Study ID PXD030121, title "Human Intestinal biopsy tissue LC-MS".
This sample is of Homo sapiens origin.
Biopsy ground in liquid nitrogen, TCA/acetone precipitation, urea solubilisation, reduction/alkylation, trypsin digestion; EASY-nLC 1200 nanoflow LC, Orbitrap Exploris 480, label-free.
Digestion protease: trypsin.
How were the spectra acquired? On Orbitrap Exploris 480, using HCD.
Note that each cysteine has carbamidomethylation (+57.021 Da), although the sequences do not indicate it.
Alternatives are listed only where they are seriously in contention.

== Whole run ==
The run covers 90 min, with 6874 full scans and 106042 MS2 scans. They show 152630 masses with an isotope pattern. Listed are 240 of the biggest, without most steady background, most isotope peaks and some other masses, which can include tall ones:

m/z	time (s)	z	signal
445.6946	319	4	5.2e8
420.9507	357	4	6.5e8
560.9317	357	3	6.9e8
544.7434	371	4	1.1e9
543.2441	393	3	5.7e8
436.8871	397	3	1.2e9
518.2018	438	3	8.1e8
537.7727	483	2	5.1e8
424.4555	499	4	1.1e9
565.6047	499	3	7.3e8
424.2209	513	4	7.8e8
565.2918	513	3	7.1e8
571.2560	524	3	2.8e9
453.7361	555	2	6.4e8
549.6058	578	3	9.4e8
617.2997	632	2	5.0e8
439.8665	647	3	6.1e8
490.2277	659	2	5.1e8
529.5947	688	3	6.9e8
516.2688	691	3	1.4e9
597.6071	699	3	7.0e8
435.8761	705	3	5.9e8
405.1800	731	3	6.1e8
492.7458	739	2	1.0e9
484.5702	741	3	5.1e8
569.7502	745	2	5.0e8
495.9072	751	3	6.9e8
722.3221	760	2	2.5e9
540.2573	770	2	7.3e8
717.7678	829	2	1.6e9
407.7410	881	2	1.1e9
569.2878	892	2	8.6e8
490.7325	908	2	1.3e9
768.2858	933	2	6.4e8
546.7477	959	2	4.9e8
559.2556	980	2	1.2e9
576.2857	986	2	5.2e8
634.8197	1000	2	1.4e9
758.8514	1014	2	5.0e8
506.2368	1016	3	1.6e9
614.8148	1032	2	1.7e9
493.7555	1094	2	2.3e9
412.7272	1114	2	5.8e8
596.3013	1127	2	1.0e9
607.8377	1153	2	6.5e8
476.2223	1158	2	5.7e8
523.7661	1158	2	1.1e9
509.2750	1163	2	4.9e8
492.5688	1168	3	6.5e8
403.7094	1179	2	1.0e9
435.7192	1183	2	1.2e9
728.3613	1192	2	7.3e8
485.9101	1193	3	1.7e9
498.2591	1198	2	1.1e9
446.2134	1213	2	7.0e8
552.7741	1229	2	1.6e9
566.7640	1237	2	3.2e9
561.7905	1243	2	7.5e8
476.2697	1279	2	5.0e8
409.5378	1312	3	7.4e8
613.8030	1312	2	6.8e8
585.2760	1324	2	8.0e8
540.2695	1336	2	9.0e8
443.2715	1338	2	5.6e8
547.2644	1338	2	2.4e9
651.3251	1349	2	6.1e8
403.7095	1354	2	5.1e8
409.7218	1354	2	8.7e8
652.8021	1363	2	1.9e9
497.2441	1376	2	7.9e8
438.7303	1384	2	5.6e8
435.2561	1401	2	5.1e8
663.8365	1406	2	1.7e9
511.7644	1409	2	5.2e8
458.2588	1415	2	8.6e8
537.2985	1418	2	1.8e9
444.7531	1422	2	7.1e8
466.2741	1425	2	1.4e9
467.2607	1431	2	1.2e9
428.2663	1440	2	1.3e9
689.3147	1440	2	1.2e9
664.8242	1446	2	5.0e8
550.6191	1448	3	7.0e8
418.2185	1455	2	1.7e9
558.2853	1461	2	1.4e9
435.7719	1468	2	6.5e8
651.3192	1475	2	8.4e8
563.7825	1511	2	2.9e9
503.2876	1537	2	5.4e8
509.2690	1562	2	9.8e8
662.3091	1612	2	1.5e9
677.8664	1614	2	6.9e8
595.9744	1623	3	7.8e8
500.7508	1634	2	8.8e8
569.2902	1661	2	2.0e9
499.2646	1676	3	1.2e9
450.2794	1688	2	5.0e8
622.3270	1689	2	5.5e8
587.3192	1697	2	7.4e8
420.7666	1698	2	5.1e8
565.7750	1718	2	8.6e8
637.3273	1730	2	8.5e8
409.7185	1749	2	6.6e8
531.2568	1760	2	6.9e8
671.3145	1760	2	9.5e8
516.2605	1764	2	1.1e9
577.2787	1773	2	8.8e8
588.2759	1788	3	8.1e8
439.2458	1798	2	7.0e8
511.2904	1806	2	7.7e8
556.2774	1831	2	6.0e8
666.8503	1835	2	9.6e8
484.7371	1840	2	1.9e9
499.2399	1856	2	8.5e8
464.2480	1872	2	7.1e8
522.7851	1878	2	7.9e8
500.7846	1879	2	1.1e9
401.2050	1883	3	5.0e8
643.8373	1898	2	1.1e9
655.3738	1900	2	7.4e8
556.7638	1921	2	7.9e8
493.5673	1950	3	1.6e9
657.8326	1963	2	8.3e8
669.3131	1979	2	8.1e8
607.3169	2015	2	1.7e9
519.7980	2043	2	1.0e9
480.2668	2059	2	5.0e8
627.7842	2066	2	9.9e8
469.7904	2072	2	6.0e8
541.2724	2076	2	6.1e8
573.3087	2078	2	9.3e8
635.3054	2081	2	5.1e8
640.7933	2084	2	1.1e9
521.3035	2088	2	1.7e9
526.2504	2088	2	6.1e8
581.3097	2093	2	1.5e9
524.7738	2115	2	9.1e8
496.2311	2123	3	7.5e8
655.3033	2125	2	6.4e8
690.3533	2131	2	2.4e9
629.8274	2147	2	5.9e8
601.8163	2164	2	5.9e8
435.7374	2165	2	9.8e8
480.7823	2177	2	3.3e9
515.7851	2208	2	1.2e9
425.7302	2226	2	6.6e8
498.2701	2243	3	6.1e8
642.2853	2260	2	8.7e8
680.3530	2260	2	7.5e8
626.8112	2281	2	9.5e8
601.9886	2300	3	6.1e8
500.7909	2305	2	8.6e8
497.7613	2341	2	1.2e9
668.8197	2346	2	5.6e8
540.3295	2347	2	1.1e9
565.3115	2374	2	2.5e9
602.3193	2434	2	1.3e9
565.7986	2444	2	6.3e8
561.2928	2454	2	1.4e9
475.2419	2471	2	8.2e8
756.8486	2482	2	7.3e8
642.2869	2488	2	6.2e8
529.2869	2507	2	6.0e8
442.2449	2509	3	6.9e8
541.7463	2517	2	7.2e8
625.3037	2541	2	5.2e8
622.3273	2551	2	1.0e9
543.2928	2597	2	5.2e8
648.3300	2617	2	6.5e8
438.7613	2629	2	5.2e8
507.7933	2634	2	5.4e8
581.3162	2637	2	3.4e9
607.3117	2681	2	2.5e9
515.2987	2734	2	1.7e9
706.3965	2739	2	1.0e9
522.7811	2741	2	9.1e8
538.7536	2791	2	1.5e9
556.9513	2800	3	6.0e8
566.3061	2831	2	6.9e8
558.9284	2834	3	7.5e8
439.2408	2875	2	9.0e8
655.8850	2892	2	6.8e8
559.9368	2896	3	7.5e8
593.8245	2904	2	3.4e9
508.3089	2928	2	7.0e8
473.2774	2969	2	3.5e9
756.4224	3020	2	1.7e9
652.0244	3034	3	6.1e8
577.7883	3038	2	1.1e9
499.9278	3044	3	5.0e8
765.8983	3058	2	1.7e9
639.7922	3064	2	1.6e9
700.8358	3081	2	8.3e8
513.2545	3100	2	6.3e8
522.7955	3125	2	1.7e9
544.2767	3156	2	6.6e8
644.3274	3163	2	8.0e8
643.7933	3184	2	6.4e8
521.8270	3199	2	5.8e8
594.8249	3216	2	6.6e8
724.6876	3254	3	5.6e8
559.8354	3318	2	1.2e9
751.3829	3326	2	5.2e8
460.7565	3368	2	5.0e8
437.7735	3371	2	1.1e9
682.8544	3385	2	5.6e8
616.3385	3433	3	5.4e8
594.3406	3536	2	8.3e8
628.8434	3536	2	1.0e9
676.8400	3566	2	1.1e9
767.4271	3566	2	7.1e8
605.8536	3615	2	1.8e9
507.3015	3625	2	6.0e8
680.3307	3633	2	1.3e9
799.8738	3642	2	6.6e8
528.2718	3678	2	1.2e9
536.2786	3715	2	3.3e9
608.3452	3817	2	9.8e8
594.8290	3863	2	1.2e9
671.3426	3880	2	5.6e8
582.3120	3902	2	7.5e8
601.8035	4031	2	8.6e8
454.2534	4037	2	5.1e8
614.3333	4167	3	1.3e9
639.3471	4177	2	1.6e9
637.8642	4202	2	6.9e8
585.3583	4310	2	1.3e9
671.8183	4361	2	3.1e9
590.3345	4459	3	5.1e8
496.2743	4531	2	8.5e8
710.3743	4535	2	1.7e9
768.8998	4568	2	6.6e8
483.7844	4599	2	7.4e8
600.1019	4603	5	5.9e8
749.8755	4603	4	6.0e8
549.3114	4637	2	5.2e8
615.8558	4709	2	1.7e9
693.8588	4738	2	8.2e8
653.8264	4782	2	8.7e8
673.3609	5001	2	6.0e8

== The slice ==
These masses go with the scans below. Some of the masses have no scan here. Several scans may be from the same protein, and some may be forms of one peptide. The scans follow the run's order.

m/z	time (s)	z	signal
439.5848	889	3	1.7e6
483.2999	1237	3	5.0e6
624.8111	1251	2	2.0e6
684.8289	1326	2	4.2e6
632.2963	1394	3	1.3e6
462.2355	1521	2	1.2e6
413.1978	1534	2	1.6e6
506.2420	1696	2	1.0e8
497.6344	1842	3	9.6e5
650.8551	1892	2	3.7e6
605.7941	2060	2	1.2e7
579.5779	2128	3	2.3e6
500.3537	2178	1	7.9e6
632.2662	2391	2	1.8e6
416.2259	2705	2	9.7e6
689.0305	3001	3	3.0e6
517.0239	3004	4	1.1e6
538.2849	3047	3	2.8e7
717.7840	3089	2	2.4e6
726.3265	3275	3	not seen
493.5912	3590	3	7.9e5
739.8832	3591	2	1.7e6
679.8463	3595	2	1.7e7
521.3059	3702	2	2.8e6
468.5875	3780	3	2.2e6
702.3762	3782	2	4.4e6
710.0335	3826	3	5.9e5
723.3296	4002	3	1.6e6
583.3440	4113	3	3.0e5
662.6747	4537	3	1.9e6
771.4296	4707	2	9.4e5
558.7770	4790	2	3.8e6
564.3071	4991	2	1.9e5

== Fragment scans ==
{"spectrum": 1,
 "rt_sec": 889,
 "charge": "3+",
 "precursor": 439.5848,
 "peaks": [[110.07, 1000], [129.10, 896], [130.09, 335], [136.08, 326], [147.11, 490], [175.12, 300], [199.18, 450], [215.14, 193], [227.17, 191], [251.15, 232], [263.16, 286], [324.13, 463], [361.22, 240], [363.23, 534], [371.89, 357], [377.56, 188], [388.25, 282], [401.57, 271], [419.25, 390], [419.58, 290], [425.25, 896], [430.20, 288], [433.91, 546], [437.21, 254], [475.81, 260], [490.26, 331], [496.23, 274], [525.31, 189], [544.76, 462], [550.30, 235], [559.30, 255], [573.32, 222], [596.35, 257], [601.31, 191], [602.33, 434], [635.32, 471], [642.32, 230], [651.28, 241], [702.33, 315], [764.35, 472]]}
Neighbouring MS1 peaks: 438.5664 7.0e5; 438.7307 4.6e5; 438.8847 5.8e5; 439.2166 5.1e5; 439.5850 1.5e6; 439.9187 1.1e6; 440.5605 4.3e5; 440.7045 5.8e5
Ions assigned: 147.11 (y1 +K), 388.25 (y3 +LQ), 525.31 (y4 +H), 263.16 (y4²⁺), 596.35 (y5 +A), 377.56 (y9³⁺), 324.13 (b3 +ADH), 437.21 (b4 +L), 550.30 (b5 +L), 129.10 (y1-H2O), 130.09 (y1-NH3), 433.91 (precursor-NH3³⁺), 110.07 (imm(H))
First choice: ADHLLK(+43.01)AHLQK
Confidence in the match: 90%
Source protein: Glycine--tRNA ligase (GARS1, P41250)

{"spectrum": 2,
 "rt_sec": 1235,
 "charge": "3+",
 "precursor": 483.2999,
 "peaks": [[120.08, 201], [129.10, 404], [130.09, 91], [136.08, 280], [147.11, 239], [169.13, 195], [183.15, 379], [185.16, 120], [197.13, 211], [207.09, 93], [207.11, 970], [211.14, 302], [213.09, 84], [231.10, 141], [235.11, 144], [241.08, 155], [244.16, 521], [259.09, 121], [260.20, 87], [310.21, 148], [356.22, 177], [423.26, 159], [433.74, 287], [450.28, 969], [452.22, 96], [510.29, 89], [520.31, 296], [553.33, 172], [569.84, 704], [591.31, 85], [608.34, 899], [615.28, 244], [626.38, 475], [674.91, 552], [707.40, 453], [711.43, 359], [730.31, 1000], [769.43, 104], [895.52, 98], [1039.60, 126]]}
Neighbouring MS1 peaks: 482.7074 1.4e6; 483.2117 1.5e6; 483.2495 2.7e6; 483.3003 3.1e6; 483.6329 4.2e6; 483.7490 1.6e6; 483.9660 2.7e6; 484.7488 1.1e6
Ions assigned: 147.11 (y1 +K), 244.16 (y2 +P), 711.43 (y6), 356.22 (y6²⁺), 1039.60 (y9 +AEK), 520.31 (y9²⁺), 569.84 (y10²⁺ +V), 626.38 (y11²⁺ +L), 674.91 (y12²⁺ +P), 450.28 (y12³⁺), 197.13 (b2 +VP), 310.21 (b3 +L), 129.10 (y1-H2O), 130.09 (y1-NH3), 169.13 (a2), 510.29 (internal PLVAE)
First choice: VPLVAEKPLKEPK
Confidence in the match: 99%
Source protein: Glycine--tRNA ligase (GARS1, P41250)

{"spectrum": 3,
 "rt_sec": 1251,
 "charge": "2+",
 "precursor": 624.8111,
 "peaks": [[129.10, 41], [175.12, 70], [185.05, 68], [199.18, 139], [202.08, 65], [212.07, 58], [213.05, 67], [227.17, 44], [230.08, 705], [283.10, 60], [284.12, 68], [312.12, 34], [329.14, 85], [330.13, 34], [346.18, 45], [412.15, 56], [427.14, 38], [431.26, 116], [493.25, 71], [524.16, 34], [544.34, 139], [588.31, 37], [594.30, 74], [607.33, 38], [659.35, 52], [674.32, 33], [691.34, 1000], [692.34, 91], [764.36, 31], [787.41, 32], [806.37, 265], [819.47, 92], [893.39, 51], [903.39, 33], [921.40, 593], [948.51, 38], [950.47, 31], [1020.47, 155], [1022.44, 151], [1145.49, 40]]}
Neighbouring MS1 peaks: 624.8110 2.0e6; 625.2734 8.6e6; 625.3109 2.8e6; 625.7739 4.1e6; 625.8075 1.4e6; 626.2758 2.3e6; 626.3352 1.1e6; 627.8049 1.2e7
Ions assigned: 764.36 (y6), 893.39 (y7 +E), 1022.44 (y8 +E), 227.17 (b2 +LI), 129.10 (y1-H2O), 199.18 (a2)
First choice: LIEECTDLQK
Confidence in the match: 90%
Source protein: 2'-5'-oligoadenylate synthase 1 (OAS1, P00973)
Probably mixed in: DNVDDPTGNFR [z=2] - 175.12 (y1), 230.08 (b2), 329.14 (b3), 493.25 (y4), 594.30 (y5), 806.37 (y7), 921.40 (y8), 1020.47 (y9)

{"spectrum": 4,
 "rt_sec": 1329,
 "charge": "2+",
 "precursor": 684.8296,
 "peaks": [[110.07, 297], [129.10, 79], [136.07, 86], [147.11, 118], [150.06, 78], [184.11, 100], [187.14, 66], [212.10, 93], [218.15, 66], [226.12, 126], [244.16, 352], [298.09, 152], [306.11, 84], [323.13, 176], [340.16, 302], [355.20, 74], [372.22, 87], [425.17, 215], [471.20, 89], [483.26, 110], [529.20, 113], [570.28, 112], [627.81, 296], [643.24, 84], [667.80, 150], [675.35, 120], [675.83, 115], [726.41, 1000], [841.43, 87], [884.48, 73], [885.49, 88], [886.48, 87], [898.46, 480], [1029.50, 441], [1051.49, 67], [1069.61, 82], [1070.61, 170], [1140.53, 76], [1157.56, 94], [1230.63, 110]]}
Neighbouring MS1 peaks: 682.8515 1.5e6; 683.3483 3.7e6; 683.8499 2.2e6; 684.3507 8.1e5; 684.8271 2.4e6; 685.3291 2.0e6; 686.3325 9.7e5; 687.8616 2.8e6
Ions assigned: 147.11 (y1 +K), 244.16 (y2 +P), 372.22 (y3 +Q), 726.41 (y7), 841.43 (y8 +D), 898.46 (y9 +G), 1029.50 (y10 +M), 1157.56 (y11 +Q), 627.81 (y12²⁺ +P), 212.10 (b2 +NP), 340.16 (b3 +Q), 471.20 (b4 +M), 643.24 (b6 +GD), 129.10 (y1-H2O), 355.20 (y3-NH3), 1140.53 (y11-NH3), 570.28 (y11-H2O²⁺), 323.13 (b3-NH3), 184.11 (a2), 675.83 (precursor-H2O²⁺), 226.12 (internal PQ), 529.20 (internal PQMGD)
First choice: NPQMGDPGSLQPK
Confidence in the match: 99%
Source protein: Formin-binding protein 1-like (FNBP1L, Q5T0N5)

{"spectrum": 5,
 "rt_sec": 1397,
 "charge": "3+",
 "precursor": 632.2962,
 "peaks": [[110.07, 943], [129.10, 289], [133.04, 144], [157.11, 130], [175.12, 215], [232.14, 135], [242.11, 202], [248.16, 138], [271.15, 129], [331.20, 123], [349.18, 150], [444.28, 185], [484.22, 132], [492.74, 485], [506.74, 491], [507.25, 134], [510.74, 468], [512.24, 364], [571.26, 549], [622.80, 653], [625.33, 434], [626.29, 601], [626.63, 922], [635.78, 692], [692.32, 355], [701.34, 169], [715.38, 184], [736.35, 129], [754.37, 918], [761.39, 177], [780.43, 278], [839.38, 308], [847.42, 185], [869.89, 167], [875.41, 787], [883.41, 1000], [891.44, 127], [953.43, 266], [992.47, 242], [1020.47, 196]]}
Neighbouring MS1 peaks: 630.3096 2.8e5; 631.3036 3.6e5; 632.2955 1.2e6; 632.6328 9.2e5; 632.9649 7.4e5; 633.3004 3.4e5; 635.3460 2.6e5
Ions assigned: 175.12 (y1 +R), 349.18 (y3 +SS), 512.24 (y4 +Y), 625.33 (y5 +L), 754.37 (y6 +E), 883.41 (y7 +E), 1020.47 (y8 +H), 510.74 (y8²⁺), 869.89 (y15²⁺), 715.38 (b7), 875.41 (b8 +C), 506.74 (b9²⁺ +H), 571.26 (b10²⁺ +E), 635.78 (b11²⁺ +E), 692.32 (b12²⁺ +L), 157.11 (y1-H2O), 736.35 (y6-H2O), 847.42 (a8), 626.29 (precursor-H2O³⁺), 626.63 (precursor-NH3³⁺), 110.07 (imm(H)), 133.04 (imm(C(cam)))
First choice: RPLGFGSCHEELYSSR
Confidence in the match: 99%
Source protein: DISP complex protein LRCH3 (LRCH3, Q96II8)

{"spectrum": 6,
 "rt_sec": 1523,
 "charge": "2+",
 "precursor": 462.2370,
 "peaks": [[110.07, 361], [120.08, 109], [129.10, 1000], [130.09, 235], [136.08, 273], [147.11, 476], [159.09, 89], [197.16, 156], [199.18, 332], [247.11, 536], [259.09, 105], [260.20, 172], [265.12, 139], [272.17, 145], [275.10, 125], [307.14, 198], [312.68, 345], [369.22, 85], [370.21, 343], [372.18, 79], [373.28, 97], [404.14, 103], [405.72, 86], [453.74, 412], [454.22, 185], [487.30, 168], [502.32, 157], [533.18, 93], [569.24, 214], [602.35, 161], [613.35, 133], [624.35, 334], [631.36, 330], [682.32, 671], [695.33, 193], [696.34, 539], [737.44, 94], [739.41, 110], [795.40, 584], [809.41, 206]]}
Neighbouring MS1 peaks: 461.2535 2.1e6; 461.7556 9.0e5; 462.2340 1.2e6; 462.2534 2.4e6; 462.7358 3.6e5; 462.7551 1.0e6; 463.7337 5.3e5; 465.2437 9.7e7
Ions assigned: 147.11 (y1 +K), 260.20 (y2 +I), 373.28 (y3 +L), 502.32 (y4 +E), 631.36 (y5 +E), 129.10 (y1-H2O), 130.09 (y1-NH3), 613.35 (y5-H2O), 275.10 (b2-H2O), 404.14 (b3-H2O), 533.18 (b4-H2O), 265.12 (a2), 372.18 (internal EEL), 136.08 (imm(Y))
First choice: EYEELIK
Confidence in the match: 95%
Source protein: Nexilin (NEXN, Q0ZGT2)

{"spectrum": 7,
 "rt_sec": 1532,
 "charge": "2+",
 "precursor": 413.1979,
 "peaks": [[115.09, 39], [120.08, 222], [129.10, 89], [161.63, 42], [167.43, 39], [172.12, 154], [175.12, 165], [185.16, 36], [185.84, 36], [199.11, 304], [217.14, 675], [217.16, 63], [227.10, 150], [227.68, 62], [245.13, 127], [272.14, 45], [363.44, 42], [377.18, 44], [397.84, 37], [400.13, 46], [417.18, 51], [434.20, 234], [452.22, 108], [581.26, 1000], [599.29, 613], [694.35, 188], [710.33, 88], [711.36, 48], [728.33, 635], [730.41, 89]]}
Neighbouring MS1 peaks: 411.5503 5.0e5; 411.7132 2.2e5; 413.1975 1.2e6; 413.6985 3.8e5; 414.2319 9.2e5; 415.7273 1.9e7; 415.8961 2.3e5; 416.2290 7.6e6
Ions assigned: 175.12 (y1 +R), 377.18 (y3 +SD), 434.20 (y4 +G), 581.26 (y5 +F), 694.35 (y6 +L), 245.13 (b2 +ML), 272.14 (y2-H2O), 417.18 (y4-NH3), 217.14 (a2), 120.08 (imm(F))
First choice: MLFGSDR
Confidence in the match: 99%
Source protein: Glutathione S-transferase kappa 1 (GSTK1, Q9Y2Q3)

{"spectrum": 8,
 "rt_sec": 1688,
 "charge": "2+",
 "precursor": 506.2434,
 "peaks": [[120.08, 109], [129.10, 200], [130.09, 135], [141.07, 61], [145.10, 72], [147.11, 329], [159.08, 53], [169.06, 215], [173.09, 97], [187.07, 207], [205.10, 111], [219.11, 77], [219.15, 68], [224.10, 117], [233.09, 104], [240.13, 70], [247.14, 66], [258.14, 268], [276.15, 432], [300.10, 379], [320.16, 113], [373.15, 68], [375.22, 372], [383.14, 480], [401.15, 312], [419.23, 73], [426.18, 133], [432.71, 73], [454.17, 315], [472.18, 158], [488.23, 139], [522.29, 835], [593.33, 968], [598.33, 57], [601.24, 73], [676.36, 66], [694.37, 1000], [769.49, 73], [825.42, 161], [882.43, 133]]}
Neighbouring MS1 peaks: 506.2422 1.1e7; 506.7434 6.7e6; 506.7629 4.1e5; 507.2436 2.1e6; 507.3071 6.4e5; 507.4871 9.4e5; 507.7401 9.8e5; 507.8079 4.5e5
Ions assigned: 147.11 (y1 +K), 276.15 (y2 +E), 375.22 (y3 +V), 522.29 (y4 +F), 593.33 (y5 +A), 694.37 (y6 +T), 825.42 (y7 +M), 882.43 (y8 +G), 187.07 (b2 +EG), 129.10 (y1-H2O), 130.09 (y1-NH3), 258.14 (y2-H2O), 676.36 (y6-H2O), 432.71 (y8-H2O²⁺), 169.06 (b2-H2O), 300.10 (b3-H2O), 401.15 (b4-H2O), 472.18 (b5-H2O), 159.08 (a2), 145.10 (internal TA-CO), 173.09 (internal TA), 205.10 (internal MT-CO), 219.11 (internal AF), 219.15 (internal FV-CO), 233.09 (internal MT), 247.14 (internal FV), 320.16 (internal TAF), 419.23 (internal TAFV), 120.08 (imm(F))
First choice: EGMTAFVEK
Confidence in the match: 99%
Source protein: Enoyl-CoA hydratase, mitochondrial (ECHS1, P30084)

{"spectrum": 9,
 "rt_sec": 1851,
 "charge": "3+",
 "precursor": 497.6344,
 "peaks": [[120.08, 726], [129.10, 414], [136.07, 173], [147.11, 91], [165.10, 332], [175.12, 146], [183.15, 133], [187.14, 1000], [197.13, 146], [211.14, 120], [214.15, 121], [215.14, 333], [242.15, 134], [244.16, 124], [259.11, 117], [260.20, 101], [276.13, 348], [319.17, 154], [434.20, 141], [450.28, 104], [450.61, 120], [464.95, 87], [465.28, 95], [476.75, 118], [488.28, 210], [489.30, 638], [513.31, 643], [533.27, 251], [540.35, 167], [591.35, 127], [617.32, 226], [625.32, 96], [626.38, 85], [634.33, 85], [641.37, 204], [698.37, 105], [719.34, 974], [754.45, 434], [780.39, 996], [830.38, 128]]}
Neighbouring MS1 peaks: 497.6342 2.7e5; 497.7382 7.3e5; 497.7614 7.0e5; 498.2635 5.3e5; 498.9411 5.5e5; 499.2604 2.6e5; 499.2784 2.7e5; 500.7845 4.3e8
Ions assigned: 147.11 (y1 +K), 244.16 (y2 +P), 754.45 (y6), 591.35 (y10²⁺), 197.13 (b2 +VP), 129.10 (y1-H2O)
First choice: VPLVAEKPLK(+43.01)EPK
Confidence in the match: 35%
Source protein: Glycine--tRNA ligase (GARS1, P41250), if the peptide is right

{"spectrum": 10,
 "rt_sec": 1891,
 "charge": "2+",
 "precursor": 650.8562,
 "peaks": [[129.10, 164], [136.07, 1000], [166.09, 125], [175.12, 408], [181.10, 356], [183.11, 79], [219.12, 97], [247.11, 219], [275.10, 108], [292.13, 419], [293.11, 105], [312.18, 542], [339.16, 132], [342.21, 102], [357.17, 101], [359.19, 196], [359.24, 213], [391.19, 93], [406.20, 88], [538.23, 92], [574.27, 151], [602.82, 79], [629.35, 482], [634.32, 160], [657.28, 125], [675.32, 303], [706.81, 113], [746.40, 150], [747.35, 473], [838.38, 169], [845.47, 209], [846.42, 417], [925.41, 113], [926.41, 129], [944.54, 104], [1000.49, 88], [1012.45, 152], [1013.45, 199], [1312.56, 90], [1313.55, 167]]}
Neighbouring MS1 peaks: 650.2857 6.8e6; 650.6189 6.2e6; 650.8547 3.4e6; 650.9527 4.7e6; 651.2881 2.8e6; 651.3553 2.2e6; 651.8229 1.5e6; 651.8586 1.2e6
Ions assigned: 359.19 (y3 +PDK), 747.35 (y7), 846.42 (y8 +V), 129.10 (y1-H2O), 1000.49 (y9-NH3)
First choice: LGIK(+43.01)VGETTPDK
Confidence in the match: 40%
Source protein: NADH dehydrogenase [ubiquinone] flavoprotein 2, mitochondrial (NDUFV2, P19404), if the peptide is right

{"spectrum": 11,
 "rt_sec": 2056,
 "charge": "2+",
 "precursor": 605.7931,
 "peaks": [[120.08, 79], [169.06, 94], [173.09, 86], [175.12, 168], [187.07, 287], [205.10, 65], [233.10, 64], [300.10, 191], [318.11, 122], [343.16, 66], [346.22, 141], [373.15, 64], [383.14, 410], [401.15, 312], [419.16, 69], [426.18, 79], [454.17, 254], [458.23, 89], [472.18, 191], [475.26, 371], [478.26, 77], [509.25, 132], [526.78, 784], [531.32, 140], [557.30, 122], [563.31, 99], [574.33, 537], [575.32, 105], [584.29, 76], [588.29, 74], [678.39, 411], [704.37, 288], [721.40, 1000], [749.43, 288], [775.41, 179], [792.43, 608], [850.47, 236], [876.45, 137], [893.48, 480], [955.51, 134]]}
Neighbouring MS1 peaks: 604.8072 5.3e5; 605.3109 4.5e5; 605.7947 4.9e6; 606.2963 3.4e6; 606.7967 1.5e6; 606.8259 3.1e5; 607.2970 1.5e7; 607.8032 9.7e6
Compared with scan 8, this peptide measures about 199.10 Da heavier. The peaks in common include scan 8's b2. Shifted by that mass: that scan's y1 to 346.22 (y2 here), y2 to 475.26 (y3 here), y3 to 574.33 (y4 here), y4 to 721.40 (y5 here), y5 to 792.43 (y6 here).
Ions assigned: 175.12 (y1 +R), 346.22 (y2 +K(+43.01)), 475.26 (y3 +E), 574.33 (y4 +V), 721.40 (y5 +F), 792.43 (y6 +A), 893.48 (y7 +T), 187.07 (b2 +EG), 318.11 (b3 +M), 419.16 (b4 +T), 458.23 (y3-NH3), 557.30 (y4-NH3), 704.37 (y5-NH3), 775.41 (y6-NH3), 876.45 (y7-NH3), 169.06 (b2-H2O), 300.10 (b3-H2O), 401.15 (b4-H2O), 472.18 (b5-H2O), 173.09 (internal TA), 205.10 (internal MT-CO), 233.10 (internal MT), 120.08 (imm(F))
First choice: EGMTAFVEK(+43.01)R
Confidence in the match: 90%
Source protein: Enoyl-CoA hydratase, mitochondrial (ECHS1, P30084)

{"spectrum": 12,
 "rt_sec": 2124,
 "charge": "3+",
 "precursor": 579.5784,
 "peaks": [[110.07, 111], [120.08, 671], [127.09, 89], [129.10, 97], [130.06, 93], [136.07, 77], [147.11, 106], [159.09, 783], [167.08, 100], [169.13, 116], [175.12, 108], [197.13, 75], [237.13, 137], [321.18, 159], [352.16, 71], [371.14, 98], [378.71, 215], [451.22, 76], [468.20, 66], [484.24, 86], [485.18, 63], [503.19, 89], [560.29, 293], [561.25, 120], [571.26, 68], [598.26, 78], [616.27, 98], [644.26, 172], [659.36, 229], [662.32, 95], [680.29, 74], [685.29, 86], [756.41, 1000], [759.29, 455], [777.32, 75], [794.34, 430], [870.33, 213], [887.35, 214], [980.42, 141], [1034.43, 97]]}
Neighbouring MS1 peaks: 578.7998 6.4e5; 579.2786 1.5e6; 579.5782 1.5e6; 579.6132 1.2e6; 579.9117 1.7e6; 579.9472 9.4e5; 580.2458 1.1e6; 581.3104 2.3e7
Ions assigned: 147.11 (y1 +K), 321.18 (y3 +SS), 484.24 (y4 +Y), 644.26 (y5 +C), 759.29 (y6 +D), 887.35 (y7 +Q), 1034.43 (y8 +F), 503.19 (b4), 616.27 (b5 +L), 129.10 (y1-H2O), 870.33 (y7-NH3), 371.14 (b3-H2O), 485.18 (b4-H2O), 598.26 (b5-H2O), 120.08 (imm(F)), 136.07 (imm(Y))
First choice: EMQNLSFQDCYSSK
Confidence in the match: 99%
Source protein: Enoyl-CoA hydratase, mitochondrial (ECHS1, P30084)
Probably mixed in: VHDVNDNWPVFTHR [z=3] - 175.12 (y1), 237.13 (b2), 352.16 (b3), 451.22 (b4), 560.29 (y4), 659.36 (y5), 680.29 (b6), 756.41 (y6), 794.34 (b7), 980.42 (b8)

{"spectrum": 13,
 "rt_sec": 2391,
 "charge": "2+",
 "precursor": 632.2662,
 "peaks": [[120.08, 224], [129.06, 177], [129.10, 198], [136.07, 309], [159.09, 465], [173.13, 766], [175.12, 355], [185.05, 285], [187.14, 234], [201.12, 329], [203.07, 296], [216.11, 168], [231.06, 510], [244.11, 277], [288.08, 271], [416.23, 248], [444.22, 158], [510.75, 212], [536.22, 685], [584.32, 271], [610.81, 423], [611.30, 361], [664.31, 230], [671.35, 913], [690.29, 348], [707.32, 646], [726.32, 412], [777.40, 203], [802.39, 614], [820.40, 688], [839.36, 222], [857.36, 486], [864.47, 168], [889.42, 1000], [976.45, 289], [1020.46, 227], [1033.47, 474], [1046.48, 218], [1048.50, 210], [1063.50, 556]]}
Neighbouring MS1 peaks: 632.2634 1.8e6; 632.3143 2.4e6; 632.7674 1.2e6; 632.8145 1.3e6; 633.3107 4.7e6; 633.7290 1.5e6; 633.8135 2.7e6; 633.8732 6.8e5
Ions assigned: 175.12 (y1 +R), 584.32 (y4 +FYV), 671.35 (y5 +S), 802.39 (y6 +M), 889.42 (y7 +S), 976.45 (y8 +S), 1033.47 (y9 +G), 231.06 (b2 +DD), 288.08 (b3 +G), 203.07 (a2), 120.08 (imm(F)), 136.07 (imm(Y))
First choice: DDGSSMSFYVR
Confidence in the match: 99%
Source protein: Telomeric repeat-binding factor 2-interacting protein 1 (TERF2IP, Q9NYB0)

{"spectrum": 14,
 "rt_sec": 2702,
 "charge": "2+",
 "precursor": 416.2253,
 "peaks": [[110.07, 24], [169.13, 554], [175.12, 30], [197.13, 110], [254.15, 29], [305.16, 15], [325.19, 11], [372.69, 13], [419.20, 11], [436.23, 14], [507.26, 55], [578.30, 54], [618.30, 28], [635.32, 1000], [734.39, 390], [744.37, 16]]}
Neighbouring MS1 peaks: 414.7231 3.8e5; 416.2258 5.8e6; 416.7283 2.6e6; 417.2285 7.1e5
Ions assigned: no assignments
First choice: unidentified

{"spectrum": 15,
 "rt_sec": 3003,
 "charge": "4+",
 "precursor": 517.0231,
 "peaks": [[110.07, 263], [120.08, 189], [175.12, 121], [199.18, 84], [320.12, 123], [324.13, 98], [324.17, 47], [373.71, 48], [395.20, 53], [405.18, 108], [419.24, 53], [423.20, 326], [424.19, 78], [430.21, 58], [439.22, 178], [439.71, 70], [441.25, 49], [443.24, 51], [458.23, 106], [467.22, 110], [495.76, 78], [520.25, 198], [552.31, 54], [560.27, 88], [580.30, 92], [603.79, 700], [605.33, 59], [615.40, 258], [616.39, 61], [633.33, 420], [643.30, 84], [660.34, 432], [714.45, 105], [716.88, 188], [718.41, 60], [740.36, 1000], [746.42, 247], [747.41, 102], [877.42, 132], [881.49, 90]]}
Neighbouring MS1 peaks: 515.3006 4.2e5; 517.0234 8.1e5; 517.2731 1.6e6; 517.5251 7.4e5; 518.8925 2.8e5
Ions assigned: 175.12 (y1 +R), 458.23 (y4 +PAD), 643.30 (y6 +GQ), 740.36 (y7 +P), 877.42 (y8 +H), 439.22 (y8²⁺), 495.76 (y9²⁺ +I), 560.27 (y10²⁺ +E), 603.79 (y11²⁺ +S), 660.34 (y12²⁺ +I), 716.88 (y13²⁺ +L), 324.13 (b3 +EHG), 423.20 (b4 +V), 520.25 (b5 +P), 633.33 (b6 +I), 746.42 (b7 +L), 373.71 (b7²⁺), 430.21 (y8-H2O²⁺), 405.18 (b4-H2O), 110.07 (imm(H))
First choice: EHGVPILISEIHPGQPADR
Confidence in the match: 99%
Source protein: Golgi-associated PDZ and coiled-coil motif-containing protein (GOPC, Q9HD26)

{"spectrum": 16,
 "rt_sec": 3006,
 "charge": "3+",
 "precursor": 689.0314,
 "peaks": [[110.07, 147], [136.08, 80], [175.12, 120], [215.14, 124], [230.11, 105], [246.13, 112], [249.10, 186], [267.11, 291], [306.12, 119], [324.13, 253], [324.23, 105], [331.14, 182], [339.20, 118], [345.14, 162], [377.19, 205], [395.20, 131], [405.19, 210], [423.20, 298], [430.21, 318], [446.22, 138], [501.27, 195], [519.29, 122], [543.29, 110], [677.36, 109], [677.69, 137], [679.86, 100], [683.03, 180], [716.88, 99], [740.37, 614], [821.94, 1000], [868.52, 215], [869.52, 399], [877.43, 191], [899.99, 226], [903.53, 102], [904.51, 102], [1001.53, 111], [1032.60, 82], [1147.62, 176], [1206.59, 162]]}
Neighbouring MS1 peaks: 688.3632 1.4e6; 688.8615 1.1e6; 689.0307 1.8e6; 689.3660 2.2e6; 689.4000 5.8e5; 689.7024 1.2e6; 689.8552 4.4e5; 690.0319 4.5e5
The same neutral mass as scan 15, in a different charge state and at about the same time. Shared peaks include that scan's b3, b4, y1, y7, y8 and y13²⁺.
Ions assigned: 175.12 (y1 +R), 740.37 (y7), 877.43 (y8 +H), 1206.59 (y11 +SEI), 716.88 (y13²⁺ +LI), 821.94 (y15²⁺ +PI), 899.99 (y17²⁺ +GV), 267.11 (b2 +EH), 324.13 (b3 +G), 423.20 (b4 +V), 430.21 (y8-H2O²⁺), 249.10 (b2-H2O), 306.12 (b3-H2O), 405.19 (b4-H2O), 395.20 (a4), 683.03 (precursor-H2O³⁺), 324.23 (internal PIL), 110.07 (imm(H))
First choice: EHGVPILISEIHPGQPADR
Confidence in the match: 90%
Source protein: Golgi-associated PDZ and coiled-coil motif-containing protein (GOPC, Q9HD26)

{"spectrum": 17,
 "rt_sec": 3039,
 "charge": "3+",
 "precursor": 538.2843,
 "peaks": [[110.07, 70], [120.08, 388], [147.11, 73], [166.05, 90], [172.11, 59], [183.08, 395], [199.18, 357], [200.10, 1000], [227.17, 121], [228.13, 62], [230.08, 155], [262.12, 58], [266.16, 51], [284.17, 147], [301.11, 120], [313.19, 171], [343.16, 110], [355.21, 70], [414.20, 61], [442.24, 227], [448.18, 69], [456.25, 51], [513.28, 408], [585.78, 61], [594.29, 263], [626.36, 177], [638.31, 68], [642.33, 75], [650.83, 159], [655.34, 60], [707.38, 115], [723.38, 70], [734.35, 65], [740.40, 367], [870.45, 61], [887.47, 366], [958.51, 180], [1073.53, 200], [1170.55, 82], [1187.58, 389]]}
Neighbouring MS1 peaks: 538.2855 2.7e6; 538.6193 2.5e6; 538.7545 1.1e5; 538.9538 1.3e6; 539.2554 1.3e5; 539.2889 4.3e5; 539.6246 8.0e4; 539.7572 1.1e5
Ions assigned: 147.11 (y1 +K), 284.17 (y2 +H), 355.21 (y3 +A), 442.24 (y4 +S), 513.28 (y5 +A), 626.36 (y6 +L), 740.40 (y7 +N), 887.47 (y8 +F), 958.51 (y9 +A), 1073.53 (y10 +D), 1187.58 (y11 +N), 594.29 (y11²⁺), 650.83 (y12²⁺ +I), 707.38 (y13²⁺ +I), 200.10 (b2 +AQ), 313.19 (b3 +I), 655.34 (b6 +IND), 266.16 (y2-H2O), 870.45 (y8-NH3), 1170.55 (y11-NH3), 585.78 (y11-NH3²⁺), 642.33 (y12-NH3²⁺), 183.08 (b2-NH3), 638.31 (b6-NH3), 172.11 (a2), 199.18 (internal II-CO), 227.17 (internal II), 228.13 (internal IN), 230.08 (internal ND), 262.12 (internal FN), 301.11 (internal NDA), 343.16 (internal IND), 414.20 (internal INDA), 448.18 (internal NDAF), 456.25 (internal IIND), 110.07 (imm(H)), 120.08 (imm(F))
First choice: AQIINDAFNLASAHK
Confidence in the match: 99%
Source protein: Aminopeptidase N (ANPEP, P15144)

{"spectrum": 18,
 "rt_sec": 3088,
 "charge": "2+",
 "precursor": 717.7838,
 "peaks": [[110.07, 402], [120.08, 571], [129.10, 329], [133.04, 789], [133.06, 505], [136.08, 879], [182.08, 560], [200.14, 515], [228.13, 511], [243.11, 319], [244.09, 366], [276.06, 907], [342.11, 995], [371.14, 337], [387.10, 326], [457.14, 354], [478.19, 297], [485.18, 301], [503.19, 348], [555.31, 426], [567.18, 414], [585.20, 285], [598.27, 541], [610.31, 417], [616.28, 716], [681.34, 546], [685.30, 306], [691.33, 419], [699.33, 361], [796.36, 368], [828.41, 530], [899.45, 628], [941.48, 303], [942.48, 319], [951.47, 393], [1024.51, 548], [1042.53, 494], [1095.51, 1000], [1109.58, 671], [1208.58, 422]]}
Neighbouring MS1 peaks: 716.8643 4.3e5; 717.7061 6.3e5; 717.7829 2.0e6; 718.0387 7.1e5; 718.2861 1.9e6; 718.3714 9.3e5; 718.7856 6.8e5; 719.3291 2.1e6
Against scan 12, the neutral mass is about 302.16 Da lighter. The peaks in common include scan 12's b4 and b5. Shifted by that mass: scan 12's y4 to 182.08 (y1 here), y5 to 342.11 (y2 here), y6 to 457.14 (y3 here), y7 to 585.20 (y4 here).
Ions assigned: 182.08 (y1 +Y), 342.11 (y2 +C), 457.14 (y3 +D), 585.20 (y4 +Q), 503.19 (b4), 616.28 (b5 +L), 567.18 (y4-H2O), 371.14 (b3-H2O), 485.18 (b4-H2O), 598.27 (b5-H2O), 685.30 (b6-H2O), 478.19 (internal SFQD), 120.08 (imm(F)), 133.04 (imm(C(cam))), 136.08 (imm(Y))
First choice: EMQNLSFQDCY
Confidence in the match: 99%
Source protein: Enoyl-CoA hydratase, mitochondrial (ECHS1, P30084)

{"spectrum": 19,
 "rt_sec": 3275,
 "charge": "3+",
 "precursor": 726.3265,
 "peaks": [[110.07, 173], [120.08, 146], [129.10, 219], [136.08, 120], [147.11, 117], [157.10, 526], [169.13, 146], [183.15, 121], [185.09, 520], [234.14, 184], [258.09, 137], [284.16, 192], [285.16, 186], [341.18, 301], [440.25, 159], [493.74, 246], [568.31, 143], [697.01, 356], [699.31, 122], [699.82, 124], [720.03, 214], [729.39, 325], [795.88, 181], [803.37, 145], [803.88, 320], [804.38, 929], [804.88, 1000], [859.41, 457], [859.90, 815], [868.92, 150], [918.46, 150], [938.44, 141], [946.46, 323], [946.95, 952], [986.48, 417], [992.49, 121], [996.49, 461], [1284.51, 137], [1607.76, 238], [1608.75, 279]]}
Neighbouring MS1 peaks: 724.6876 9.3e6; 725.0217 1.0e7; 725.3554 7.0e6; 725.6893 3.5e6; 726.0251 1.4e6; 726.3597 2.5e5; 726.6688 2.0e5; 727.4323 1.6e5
Ions assigned: no assignments
First choice: unassigned

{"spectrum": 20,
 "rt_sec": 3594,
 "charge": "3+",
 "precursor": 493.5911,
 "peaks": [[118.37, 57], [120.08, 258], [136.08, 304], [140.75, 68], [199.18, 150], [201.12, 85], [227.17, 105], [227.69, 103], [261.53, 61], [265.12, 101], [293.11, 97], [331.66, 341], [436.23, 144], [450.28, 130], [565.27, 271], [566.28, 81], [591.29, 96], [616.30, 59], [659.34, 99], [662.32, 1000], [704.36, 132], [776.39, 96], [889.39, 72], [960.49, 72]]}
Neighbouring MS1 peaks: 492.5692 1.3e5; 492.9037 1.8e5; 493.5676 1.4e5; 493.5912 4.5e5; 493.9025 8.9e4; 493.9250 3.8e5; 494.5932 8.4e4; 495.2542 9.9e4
Ions assigned: 436.23 (y3 +NFR), 565.27 (y4 +E), 662.32 (y5 +P), 331.66 (y5²⁺), 960.49 (y8 +ANL), 227.17 (b2 +LL), 704.36 (b6), 199.18 (a2), 120.08 (imm(F)), 136.08 (imm(Y))
First choice: LLYEANLPENFR
Confidence in the match: 99%
Source protein: Stromal membrane-associated protein 1 (SMAP1, Q8IYB5)

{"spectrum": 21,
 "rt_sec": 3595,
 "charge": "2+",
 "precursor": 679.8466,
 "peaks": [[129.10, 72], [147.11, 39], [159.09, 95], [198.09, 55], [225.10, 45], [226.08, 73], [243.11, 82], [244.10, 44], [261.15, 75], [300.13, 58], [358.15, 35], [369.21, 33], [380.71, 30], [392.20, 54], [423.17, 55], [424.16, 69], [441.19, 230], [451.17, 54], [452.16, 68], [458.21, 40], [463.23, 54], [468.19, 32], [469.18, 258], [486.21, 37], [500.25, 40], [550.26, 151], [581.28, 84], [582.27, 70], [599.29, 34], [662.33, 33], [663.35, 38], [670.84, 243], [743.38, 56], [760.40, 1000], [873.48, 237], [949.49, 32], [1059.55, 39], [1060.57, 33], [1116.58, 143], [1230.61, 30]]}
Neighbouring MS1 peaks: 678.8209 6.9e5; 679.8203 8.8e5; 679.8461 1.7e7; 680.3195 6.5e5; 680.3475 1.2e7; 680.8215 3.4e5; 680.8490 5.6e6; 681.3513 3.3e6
Ions assigned: 147.11 (y1 +K), 261.15 (y2 +N), 392.20 (y3 +M), 463.23 (y4 +A), 550.26 (y5 +S), 663.35 (y6 +I), 760.40 (y7 +P), 380.71 (y7²⁺), 873.48 (y8 +L), 1059.55 (y9 +W), 1116.58 (y10 +G), 243.11 (b2 +QN), 300.13 (b3 +G), 486.21 (b4 +W), 599.29 (b5 +L), 129.10 (y1-H2O), 743.38 (y7-NH3), 225.10 (b2-H2O), 226.08 (b2-NH3), 468.19 (b4-H2O), 469.18 (b4-NH3), 581.28 (b5-H2O), 582.27 (b5-NH3), 458.21 (a4), 670.84 (precursor-H2O²⁺), 244.10 (internal GW), 358.15 (internal NGW), 369.21 (internal PISA), 500.25 (internal PISAM), 159.09 (imm(W))
First choice: QNGWLPISAMNK
Confidence in the match: 99%
Source protein: NADH dehydrogenase [ubiquinone] flavoprotein 2, mitochondrial (NDUFV2, P19404)

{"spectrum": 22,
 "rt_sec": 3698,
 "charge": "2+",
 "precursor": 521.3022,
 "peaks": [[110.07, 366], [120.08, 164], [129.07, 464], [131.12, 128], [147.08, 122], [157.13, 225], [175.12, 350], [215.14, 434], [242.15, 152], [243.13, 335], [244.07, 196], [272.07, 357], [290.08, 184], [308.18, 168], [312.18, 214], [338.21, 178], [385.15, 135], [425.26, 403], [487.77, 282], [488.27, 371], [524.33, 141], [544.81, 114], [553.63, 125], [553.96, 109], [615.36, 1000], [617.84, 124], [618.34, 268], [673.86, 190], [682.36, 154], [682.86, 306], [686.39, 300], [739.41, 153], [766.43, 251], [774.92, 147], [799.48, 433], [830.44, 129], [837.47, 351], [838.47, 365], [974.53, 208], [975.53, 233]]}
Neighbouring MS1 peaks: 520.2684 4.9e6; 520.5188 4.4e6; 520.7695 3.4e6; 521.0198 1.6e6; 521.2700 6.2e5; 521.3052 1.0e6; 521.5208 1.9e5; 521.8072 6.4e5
Ions assigned: 175.12 (y1 +R), 615.36 (y5), 308.18 (y5²⁺), 686.39 (y6 +A), 799.48 (y7 +L), 243.13 (b2 +EI), 338.21 (b3-H2O), 215.14 (a2), 120.08 (imm(F))
First choice: EILAPFPVR
Confidence in the match: 90%
Source protein: Isoform 5 of Synaptotagmin-like protein 2 (SYTL2, Q9HCH5-7)
Probably mixed in: ECLQALEFLHANQVIHR [z=4] - 290.08 (b2), 312.18 (y2), 425.26 (y3), 524.33 (y4), 766.43 (y6), 837.47 (y7), 974.53 (y8)

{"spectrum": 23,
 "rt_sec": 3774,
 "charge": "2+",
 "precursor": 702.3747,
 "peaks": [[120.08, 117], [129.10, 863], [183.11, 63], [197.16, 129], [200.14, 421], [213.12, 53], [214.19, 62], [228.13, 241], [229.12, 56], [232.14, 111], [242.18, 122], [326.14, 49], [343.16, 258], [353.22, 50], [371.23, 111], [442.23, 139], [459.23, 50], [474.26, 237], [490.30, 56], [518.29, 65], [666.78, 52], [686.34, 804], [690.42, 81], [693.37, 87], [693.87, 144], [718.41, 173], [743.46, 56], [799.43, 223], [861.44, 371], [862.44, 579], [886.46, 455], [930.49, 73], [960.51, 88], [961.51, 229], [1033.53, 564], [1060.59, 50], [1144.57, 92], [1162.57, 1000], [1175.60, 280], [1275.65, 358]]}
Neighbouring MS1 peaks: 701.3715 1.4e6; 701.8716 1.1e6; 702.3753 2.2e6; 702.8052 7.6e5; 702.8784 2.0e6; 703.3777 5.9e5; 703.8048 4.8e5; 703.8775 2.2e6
Ions assigned: 232.14 (y2 +GR), 474.26 (y4 +LE), 686.34 (y6 +PD), 799.43 (y7 +L), 886.46 (y8 +S), 1033.53 (y9 +F), 1162.57 (y10 +E), 1275.65 (y11 +I), 242.18 (b2 +KI), 371.23 (b3 +E), 518.29 (b4 +F), 718.41 (b6 +SL), 930.49 (b8 +PD), 353.22 (b3-H2O), 214.19 (a2), 490.30 (a4), 690.42 (a6), 693.37 (precursor-H2O²⁺), 693.87 (precursor-NH3²⁺), 229.12 (internal DL), 120.08 (imm(F))
First choice: KIEFSLPDLEGR
Confidence in the match: 99%
Source protein: 26S proteasome regulatory subunit 7 (PSMC2, P35998)

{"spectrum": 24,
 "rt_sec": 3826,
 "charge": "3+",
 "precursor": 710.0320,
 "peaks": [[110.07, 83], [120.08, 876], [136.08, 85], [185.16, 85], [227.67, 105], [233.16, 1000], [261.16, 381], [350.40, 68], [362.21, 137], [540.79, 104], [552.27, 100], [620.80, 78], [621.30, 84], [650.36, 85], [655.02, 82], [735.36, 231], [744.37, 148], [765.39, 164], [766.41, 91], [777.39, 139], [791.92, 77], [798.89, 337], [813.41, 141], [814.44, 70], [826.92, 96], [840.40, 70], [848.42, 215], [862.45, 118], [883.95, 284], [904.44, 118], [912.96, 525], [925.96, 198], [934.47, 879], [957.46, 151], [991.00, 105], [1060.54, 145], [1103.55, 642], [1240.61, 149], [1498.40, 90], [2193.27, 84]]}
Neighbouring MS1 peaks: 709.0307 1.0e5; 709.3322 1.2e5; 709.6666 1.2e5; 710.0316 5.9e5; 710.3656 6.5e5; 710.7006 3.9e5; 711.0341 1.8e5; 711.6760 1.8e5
Ions assigned: no assignments
First choice: unknown

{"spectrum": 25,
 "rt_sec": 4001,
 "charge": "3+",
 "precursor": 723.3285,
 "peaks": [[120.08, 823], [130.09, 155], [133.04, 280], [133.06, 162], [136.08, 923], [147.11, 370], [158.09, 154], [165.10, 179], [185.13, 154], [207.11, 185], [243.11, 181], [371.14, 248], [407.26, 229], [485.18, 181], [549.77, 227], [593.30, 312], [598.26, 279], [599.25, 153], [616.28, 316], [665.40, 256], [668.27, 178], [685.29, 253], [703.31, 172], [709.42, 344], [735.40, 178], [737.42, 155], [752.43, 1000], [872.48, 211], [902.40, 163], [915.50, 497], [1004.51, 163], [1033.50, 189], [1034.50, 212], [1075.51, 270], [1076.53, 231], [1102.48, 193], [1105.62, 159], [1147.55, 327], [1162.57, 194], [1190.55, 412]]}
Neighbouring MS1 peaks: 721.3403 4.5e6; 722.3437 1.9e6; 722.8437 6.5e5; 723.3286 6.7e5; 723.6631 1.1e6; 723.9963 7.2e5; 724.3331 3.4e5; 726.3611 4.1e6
Relative to scan 12, the neutral mass is about 431.25 Da heavier. Shared peaks include that scan's b5 and y1. Moved by the same mass: that scan's y3 to 752.43 (y6 here), y4 to 915.50 (y7 here), y5 to 1075.51 (y8 here), y6 to 1190.55 (y9 here).
Ions assigned: 147.11 (y1 +K), 407.26 (y3 +FL), 665.40 (y5 +SK(+43.01)), 752.43 (y6 +S), 915.50 (y7 +Y), 1075.51 (y8 +C), 1190.55 (y9 +D), 616.28 (b5), 703.31 (b6 +S), 130.09 (y1-NH3), 735.40 (y6-NH3), 371.14 (b3-H2O), 485.18 (b4-H2O), 598.26 (b5-H2O), 599.25 (b5-NH3), 685.29 (b6-H2O), 243.11 (internal QN), 120.08 (imm(F)), 133.04 (imm(C(cam))), 136.08 (imm(Y))
First choice: EMQNLSFQDCYSSK(+43.01)FLK
Confidence in the match: 90%
Source protein: Enoyl-CoA hydratase, mitochondrial (ECHS1, P30084)

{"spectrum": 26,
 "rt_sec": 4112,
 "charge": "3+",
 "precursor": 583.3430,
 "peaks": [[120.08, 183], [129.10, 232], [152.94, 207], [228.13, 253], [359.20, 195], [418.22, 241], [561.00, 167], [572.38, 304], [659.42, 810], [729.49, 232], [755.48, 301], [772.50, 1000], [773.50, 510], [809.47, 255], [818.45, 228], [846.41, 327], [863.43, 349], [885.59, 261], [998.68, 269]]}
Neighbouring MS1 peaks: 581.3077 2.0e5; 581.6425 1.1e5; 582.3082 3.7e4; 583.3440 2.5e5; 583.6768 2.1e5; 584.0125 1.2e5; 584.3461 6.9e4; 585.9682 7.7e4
Ions assigned: 572.38 (y4), 659.42 (y5 +S), 772.50 (y6 +L), 885.59 (y7 +I), 998.68 (y8 +L), 228.13 (b2 +LN), 863.43 (b7), 755.48 (y6-NH3), 809.47 (y13-NH3²⁺), 846.41 (b7-NH3)
First choice: LNEQHQLILSK(+43.01)LLR
Confidence in the match: 40%
Source protein: Stromal membrane-associated protein 1 (SMAP1, Q8IYB5), if the peptide is right

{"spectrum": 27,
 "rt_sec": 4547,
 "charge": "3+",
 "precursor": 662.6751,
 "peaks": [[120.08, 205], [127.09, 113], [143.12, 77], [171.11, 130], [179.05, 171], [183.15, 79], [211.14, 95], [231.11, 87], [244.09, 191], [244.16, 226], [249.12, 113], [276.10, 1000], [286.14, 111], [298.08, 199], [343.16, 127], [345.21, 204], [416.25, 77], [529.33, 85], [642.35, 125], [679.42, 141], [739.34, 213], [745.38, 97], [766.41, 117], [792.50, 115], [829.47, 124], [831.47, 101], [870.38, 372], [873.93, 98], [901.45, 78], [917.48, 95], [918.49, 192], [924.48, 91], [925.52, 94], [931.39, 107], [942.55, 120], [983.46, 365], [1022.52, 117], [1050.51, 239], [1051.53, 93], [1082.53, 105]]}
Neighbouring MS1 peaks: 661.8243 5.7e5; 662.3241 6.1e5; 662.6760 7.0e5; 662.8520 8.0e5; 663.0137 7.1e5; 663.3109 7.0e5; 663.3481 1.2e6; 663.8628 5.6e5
Ions assigned: 244.16 (y2 +PK), 345.21 (y3 +T), 416.25 (y4 +A), 529.33 (y5 +I), 829.47 (y7 +EK(+43.01)), 942.55 (y8 +L), 931.39 (b10), 925.52 (y8-NH3)
First choice: AGMSAEQAQGLLEK(+43.01)IATPK
Confidence in the match: 40%
Source protein: Glutathione S-transferase kappa 1 (GSTK1, Q9Y2Q3), if the peptide is right

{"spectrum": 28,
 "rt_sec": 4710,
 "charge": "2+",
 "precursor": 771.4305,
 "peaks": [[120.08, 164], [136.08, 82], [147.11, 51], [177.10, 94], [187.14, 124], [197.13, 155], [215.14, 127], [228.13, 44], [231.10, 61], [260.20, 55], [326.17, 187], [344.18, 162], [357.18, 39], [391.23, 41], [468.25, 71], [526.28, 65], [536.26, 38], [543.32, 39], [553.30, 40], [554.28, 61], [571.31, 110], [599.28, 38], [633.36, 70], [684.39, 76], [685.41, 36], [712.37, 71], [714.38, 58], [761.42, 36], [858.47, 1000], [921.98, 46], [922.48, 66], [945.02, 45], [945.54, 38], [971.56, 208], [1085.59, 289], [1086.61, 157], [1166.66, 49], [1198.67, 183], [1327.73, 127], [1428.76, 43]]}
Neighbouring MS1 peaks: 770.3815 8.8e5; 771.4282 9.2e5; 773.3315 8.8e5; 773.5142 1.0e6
Ions assigned: 147.11 (y1 +K), 260.20 (y2 +L), 391.23 (y3 +M), 633.36 (y5 +LE), 761.42 (y6 +Q), 858.47 (y7 +P), 971.56 (y8 +L), 1085.59 (y9 +N), 1198.67 (y10 +L), 1327.73 (y11 +E), 1428.76 (y12 +T), 215.14 (b2 +IT), 344.18 (b3 +E), 571.31 (b5 +LN), 684.39 (b6 +L), 197.13 (b2-H2O), 326.17 (b3-H2O), 553.30 (b5-H2O), 554.28 (b5-NH3), 187.14 (a2), 228.13 (internal LN), 231.10 (internal TE), 357.18 (internal ELN), 468.25 (internal PQLE), 599.28 (internal PQLEM)
First choice: ITELNLPQLEMLK
Confidence in the match: 99%
Source protein: Prefoldin subunit 5 (PFDN5, Q99471)

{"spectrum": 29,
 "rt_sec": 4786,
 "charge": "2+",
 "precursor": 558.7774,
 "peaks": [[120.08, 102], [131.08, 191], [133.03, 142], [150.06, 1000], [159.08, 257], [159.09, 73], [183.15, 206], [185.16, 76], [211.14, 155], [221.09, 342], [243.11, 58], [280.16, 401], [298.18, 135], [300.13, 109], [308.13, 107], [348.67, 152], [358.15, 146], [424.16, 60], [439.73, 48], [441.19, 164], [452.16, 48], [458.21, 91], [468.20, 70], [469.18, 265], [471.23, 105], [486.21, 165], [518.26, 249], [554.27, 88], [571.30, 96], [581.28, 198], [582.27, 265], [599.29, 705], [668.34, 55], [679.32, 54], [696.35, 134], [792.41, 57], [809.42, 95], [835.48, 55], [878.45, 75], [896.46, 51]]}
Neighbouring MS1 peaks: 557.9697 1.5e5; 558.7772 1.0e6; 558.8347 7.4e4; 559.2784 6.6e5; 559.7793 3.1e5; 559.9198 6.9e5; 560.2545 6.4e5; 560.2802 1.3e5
Against scan 21, the neutral mass is about 242.14 Da lighter. The peaks in common include scan 21's b2, b3, b4 and b5. Moved by the same mass: scan 21's y3 to 150.06 (y1 here), y4 to 221.09 (y2 here), y5 to 308.13 (y3 here), y7 to 518.26 (y5 here).
Ions assigned: 150.06 (y1 +M), 221.09 (y2 +A), 308.13 (y3 +S), 518.26 (y5 +PI), 243.11 (b2 +QN), 300.13 (b3 +G), 486.21 (b4 +W), 599.29 (b5 +L), 696.35 (b6 +P), 809.42 (b7 +I), 896.46 (b8 +S), 468.20 (b4-H2O), 469.18 (b4-NH3), 581.28 (b5-H2O), 582.27 (b5-NH3), 679.32 (b6-NH3), 792.41 (b7-NH3), 878.45 (b8-H2O), 458.21 (a4), 571.30 (a5), 131.08 (internal SA-CO), 159.08 (internal SA), 183.15 (internal LP-CO), 211.14 (internal LP), 280.16 (internal PIS-H2O), 298.18 (internal PIS), 358.15 (internal NGW), 471.23 (internal NGWL), 159.09 (imm(W))
First choice: QNGWLPISAM
Confidence in the match: 99%
Source protein: NADH dehydrogenase [ubiquinone] flavoprotein 2, mitochondrial (NDUFV2, P19404)

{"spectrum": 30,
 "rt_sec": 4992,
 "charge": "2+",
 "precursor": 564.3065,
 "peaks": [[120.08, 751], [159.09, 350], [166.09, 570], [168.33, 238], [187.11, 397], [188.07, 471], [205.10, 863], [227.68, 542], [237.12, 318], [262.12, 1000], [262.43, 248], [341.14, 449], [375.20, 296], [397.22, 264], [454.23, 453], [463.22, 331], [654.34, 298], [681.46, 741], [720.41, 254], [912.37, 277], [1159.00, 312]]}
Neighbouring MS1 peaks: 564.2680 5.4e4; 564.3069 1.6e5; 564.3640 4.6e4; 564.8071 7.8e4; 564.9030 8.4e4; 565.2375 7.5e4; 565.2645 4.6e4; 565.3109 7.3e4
Ions assigned: 205.10 (y1 +W), 262.12 (y2 +G), 375.20 (y3 +L), 187.11 (b2 +VS), 454.23 (internal PNEL), 159.09 (imm(W))
First choice: VSPNELILGW
Confidence in the match: 85%
Source protein: Eukaryotic translation initiation factor 3 subunit F (EIF3F, O00303)

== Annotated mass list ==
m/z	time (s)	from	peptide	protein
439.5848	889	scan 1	ADHLLK(+43.01)AHLQK	GARS1
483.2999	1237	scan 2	VPLVAEKPLKEPK	GARS1
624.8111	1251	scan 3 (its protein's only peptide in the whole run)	LIEECTDLQK	OAS1 (rests on one peptide)
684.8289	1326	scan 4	NPQMGDPGSLQPK	FNBP1L
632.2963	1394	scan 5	RPLGFGSCHEELYSSR	LRCH3
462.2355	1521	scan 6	EYEELIK	NEXN
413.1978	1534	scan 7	MLFGSDR	GSTK1
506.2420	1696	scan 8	EGMTAFVEK	ECHS1
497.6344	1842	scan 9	VPLVAEKPLK(+43.01)EPK (only a guess)	GARS1, if the peptide is right
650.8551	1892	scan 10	LGIK(+43.01)VGETTPDK (only a guess)	NDUFV2, if the peptide is right
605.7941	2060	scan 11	EGMTAFVEK(+43.01)R	ECHS1
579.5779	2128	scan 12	EMQNLSFQDCYSSK	ECHS1
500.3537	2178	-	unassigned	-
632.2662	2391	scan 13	DDGSSMSFYVR	TERF2IP
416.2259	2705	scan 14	unassigned	-
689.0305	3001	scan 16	EHGVPILISEIHPGQPADR	GOPC
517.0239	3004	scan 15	EHGVPILISEIHPGQPADR	GOPC
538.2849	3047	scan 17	AQIINDAFNLASAHK	ANPEP
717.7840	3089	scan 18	EMQNLSFQDCY	ECHS1
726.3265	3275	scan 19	unassigned	-
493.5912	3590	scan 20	LLYEANLPENFR	SMAP1
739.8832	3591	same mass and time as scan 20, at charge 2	LLYEANLPENFR	SMAP1
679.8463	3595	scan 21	QNGWLPISAMNK	NDUFV2
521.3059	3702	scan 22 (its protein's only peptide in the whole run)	EILAPFPVR	SYTL2 (rests on one peptide)
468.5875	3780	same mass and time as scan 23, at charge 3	KIEFSLPDLEGR	PSMC2
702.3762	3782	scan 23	KIEFSLPDLEGR	PSMC2
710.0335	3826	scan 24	unassigned	-
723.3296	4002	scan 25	EMQNLSFQDCYSSK(+43.01)FLK	ECHS1
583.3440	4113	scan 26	LNEQHQLILSK(+43.01)LLR (only a guess)	SMAP1, if the peptide is right
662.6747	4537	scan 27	AGMSAEQAQGLLEK(+43.01)IATPK (only a guess)	GSTK1, if the peptide is right
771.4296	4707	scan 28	ITELNLPQLEMLK	PFDN5
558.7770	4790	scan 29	QNGWLPISAM	NDUFV2
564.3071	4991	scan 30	VSPNELILGW	EIF3F

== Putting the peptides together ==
- Scans 1 and 2: 2 peptides of Glycine--tRNA ligase (GARS1, P41250). These scans cover residues 214-224 and 478-490 of its 739 residues. Scan 9 may belong here too.
- Scans 8, 11, 12, 18 and 25: 5 peptides of Enoyl-CoA hydratase, mitochondrial (ECHS1, P30084). These scans cover residues 102-118 and 274-283 of its 290 residues.
- Scans 21 and 29: 2 peptides of NADH dehydrogenase [ubiquinone] flavoprotein 2, mitochondrial (NDUFV2, P19404). These scans cover residues 89-100 of its 249 residues. Scan 10 may belong here too.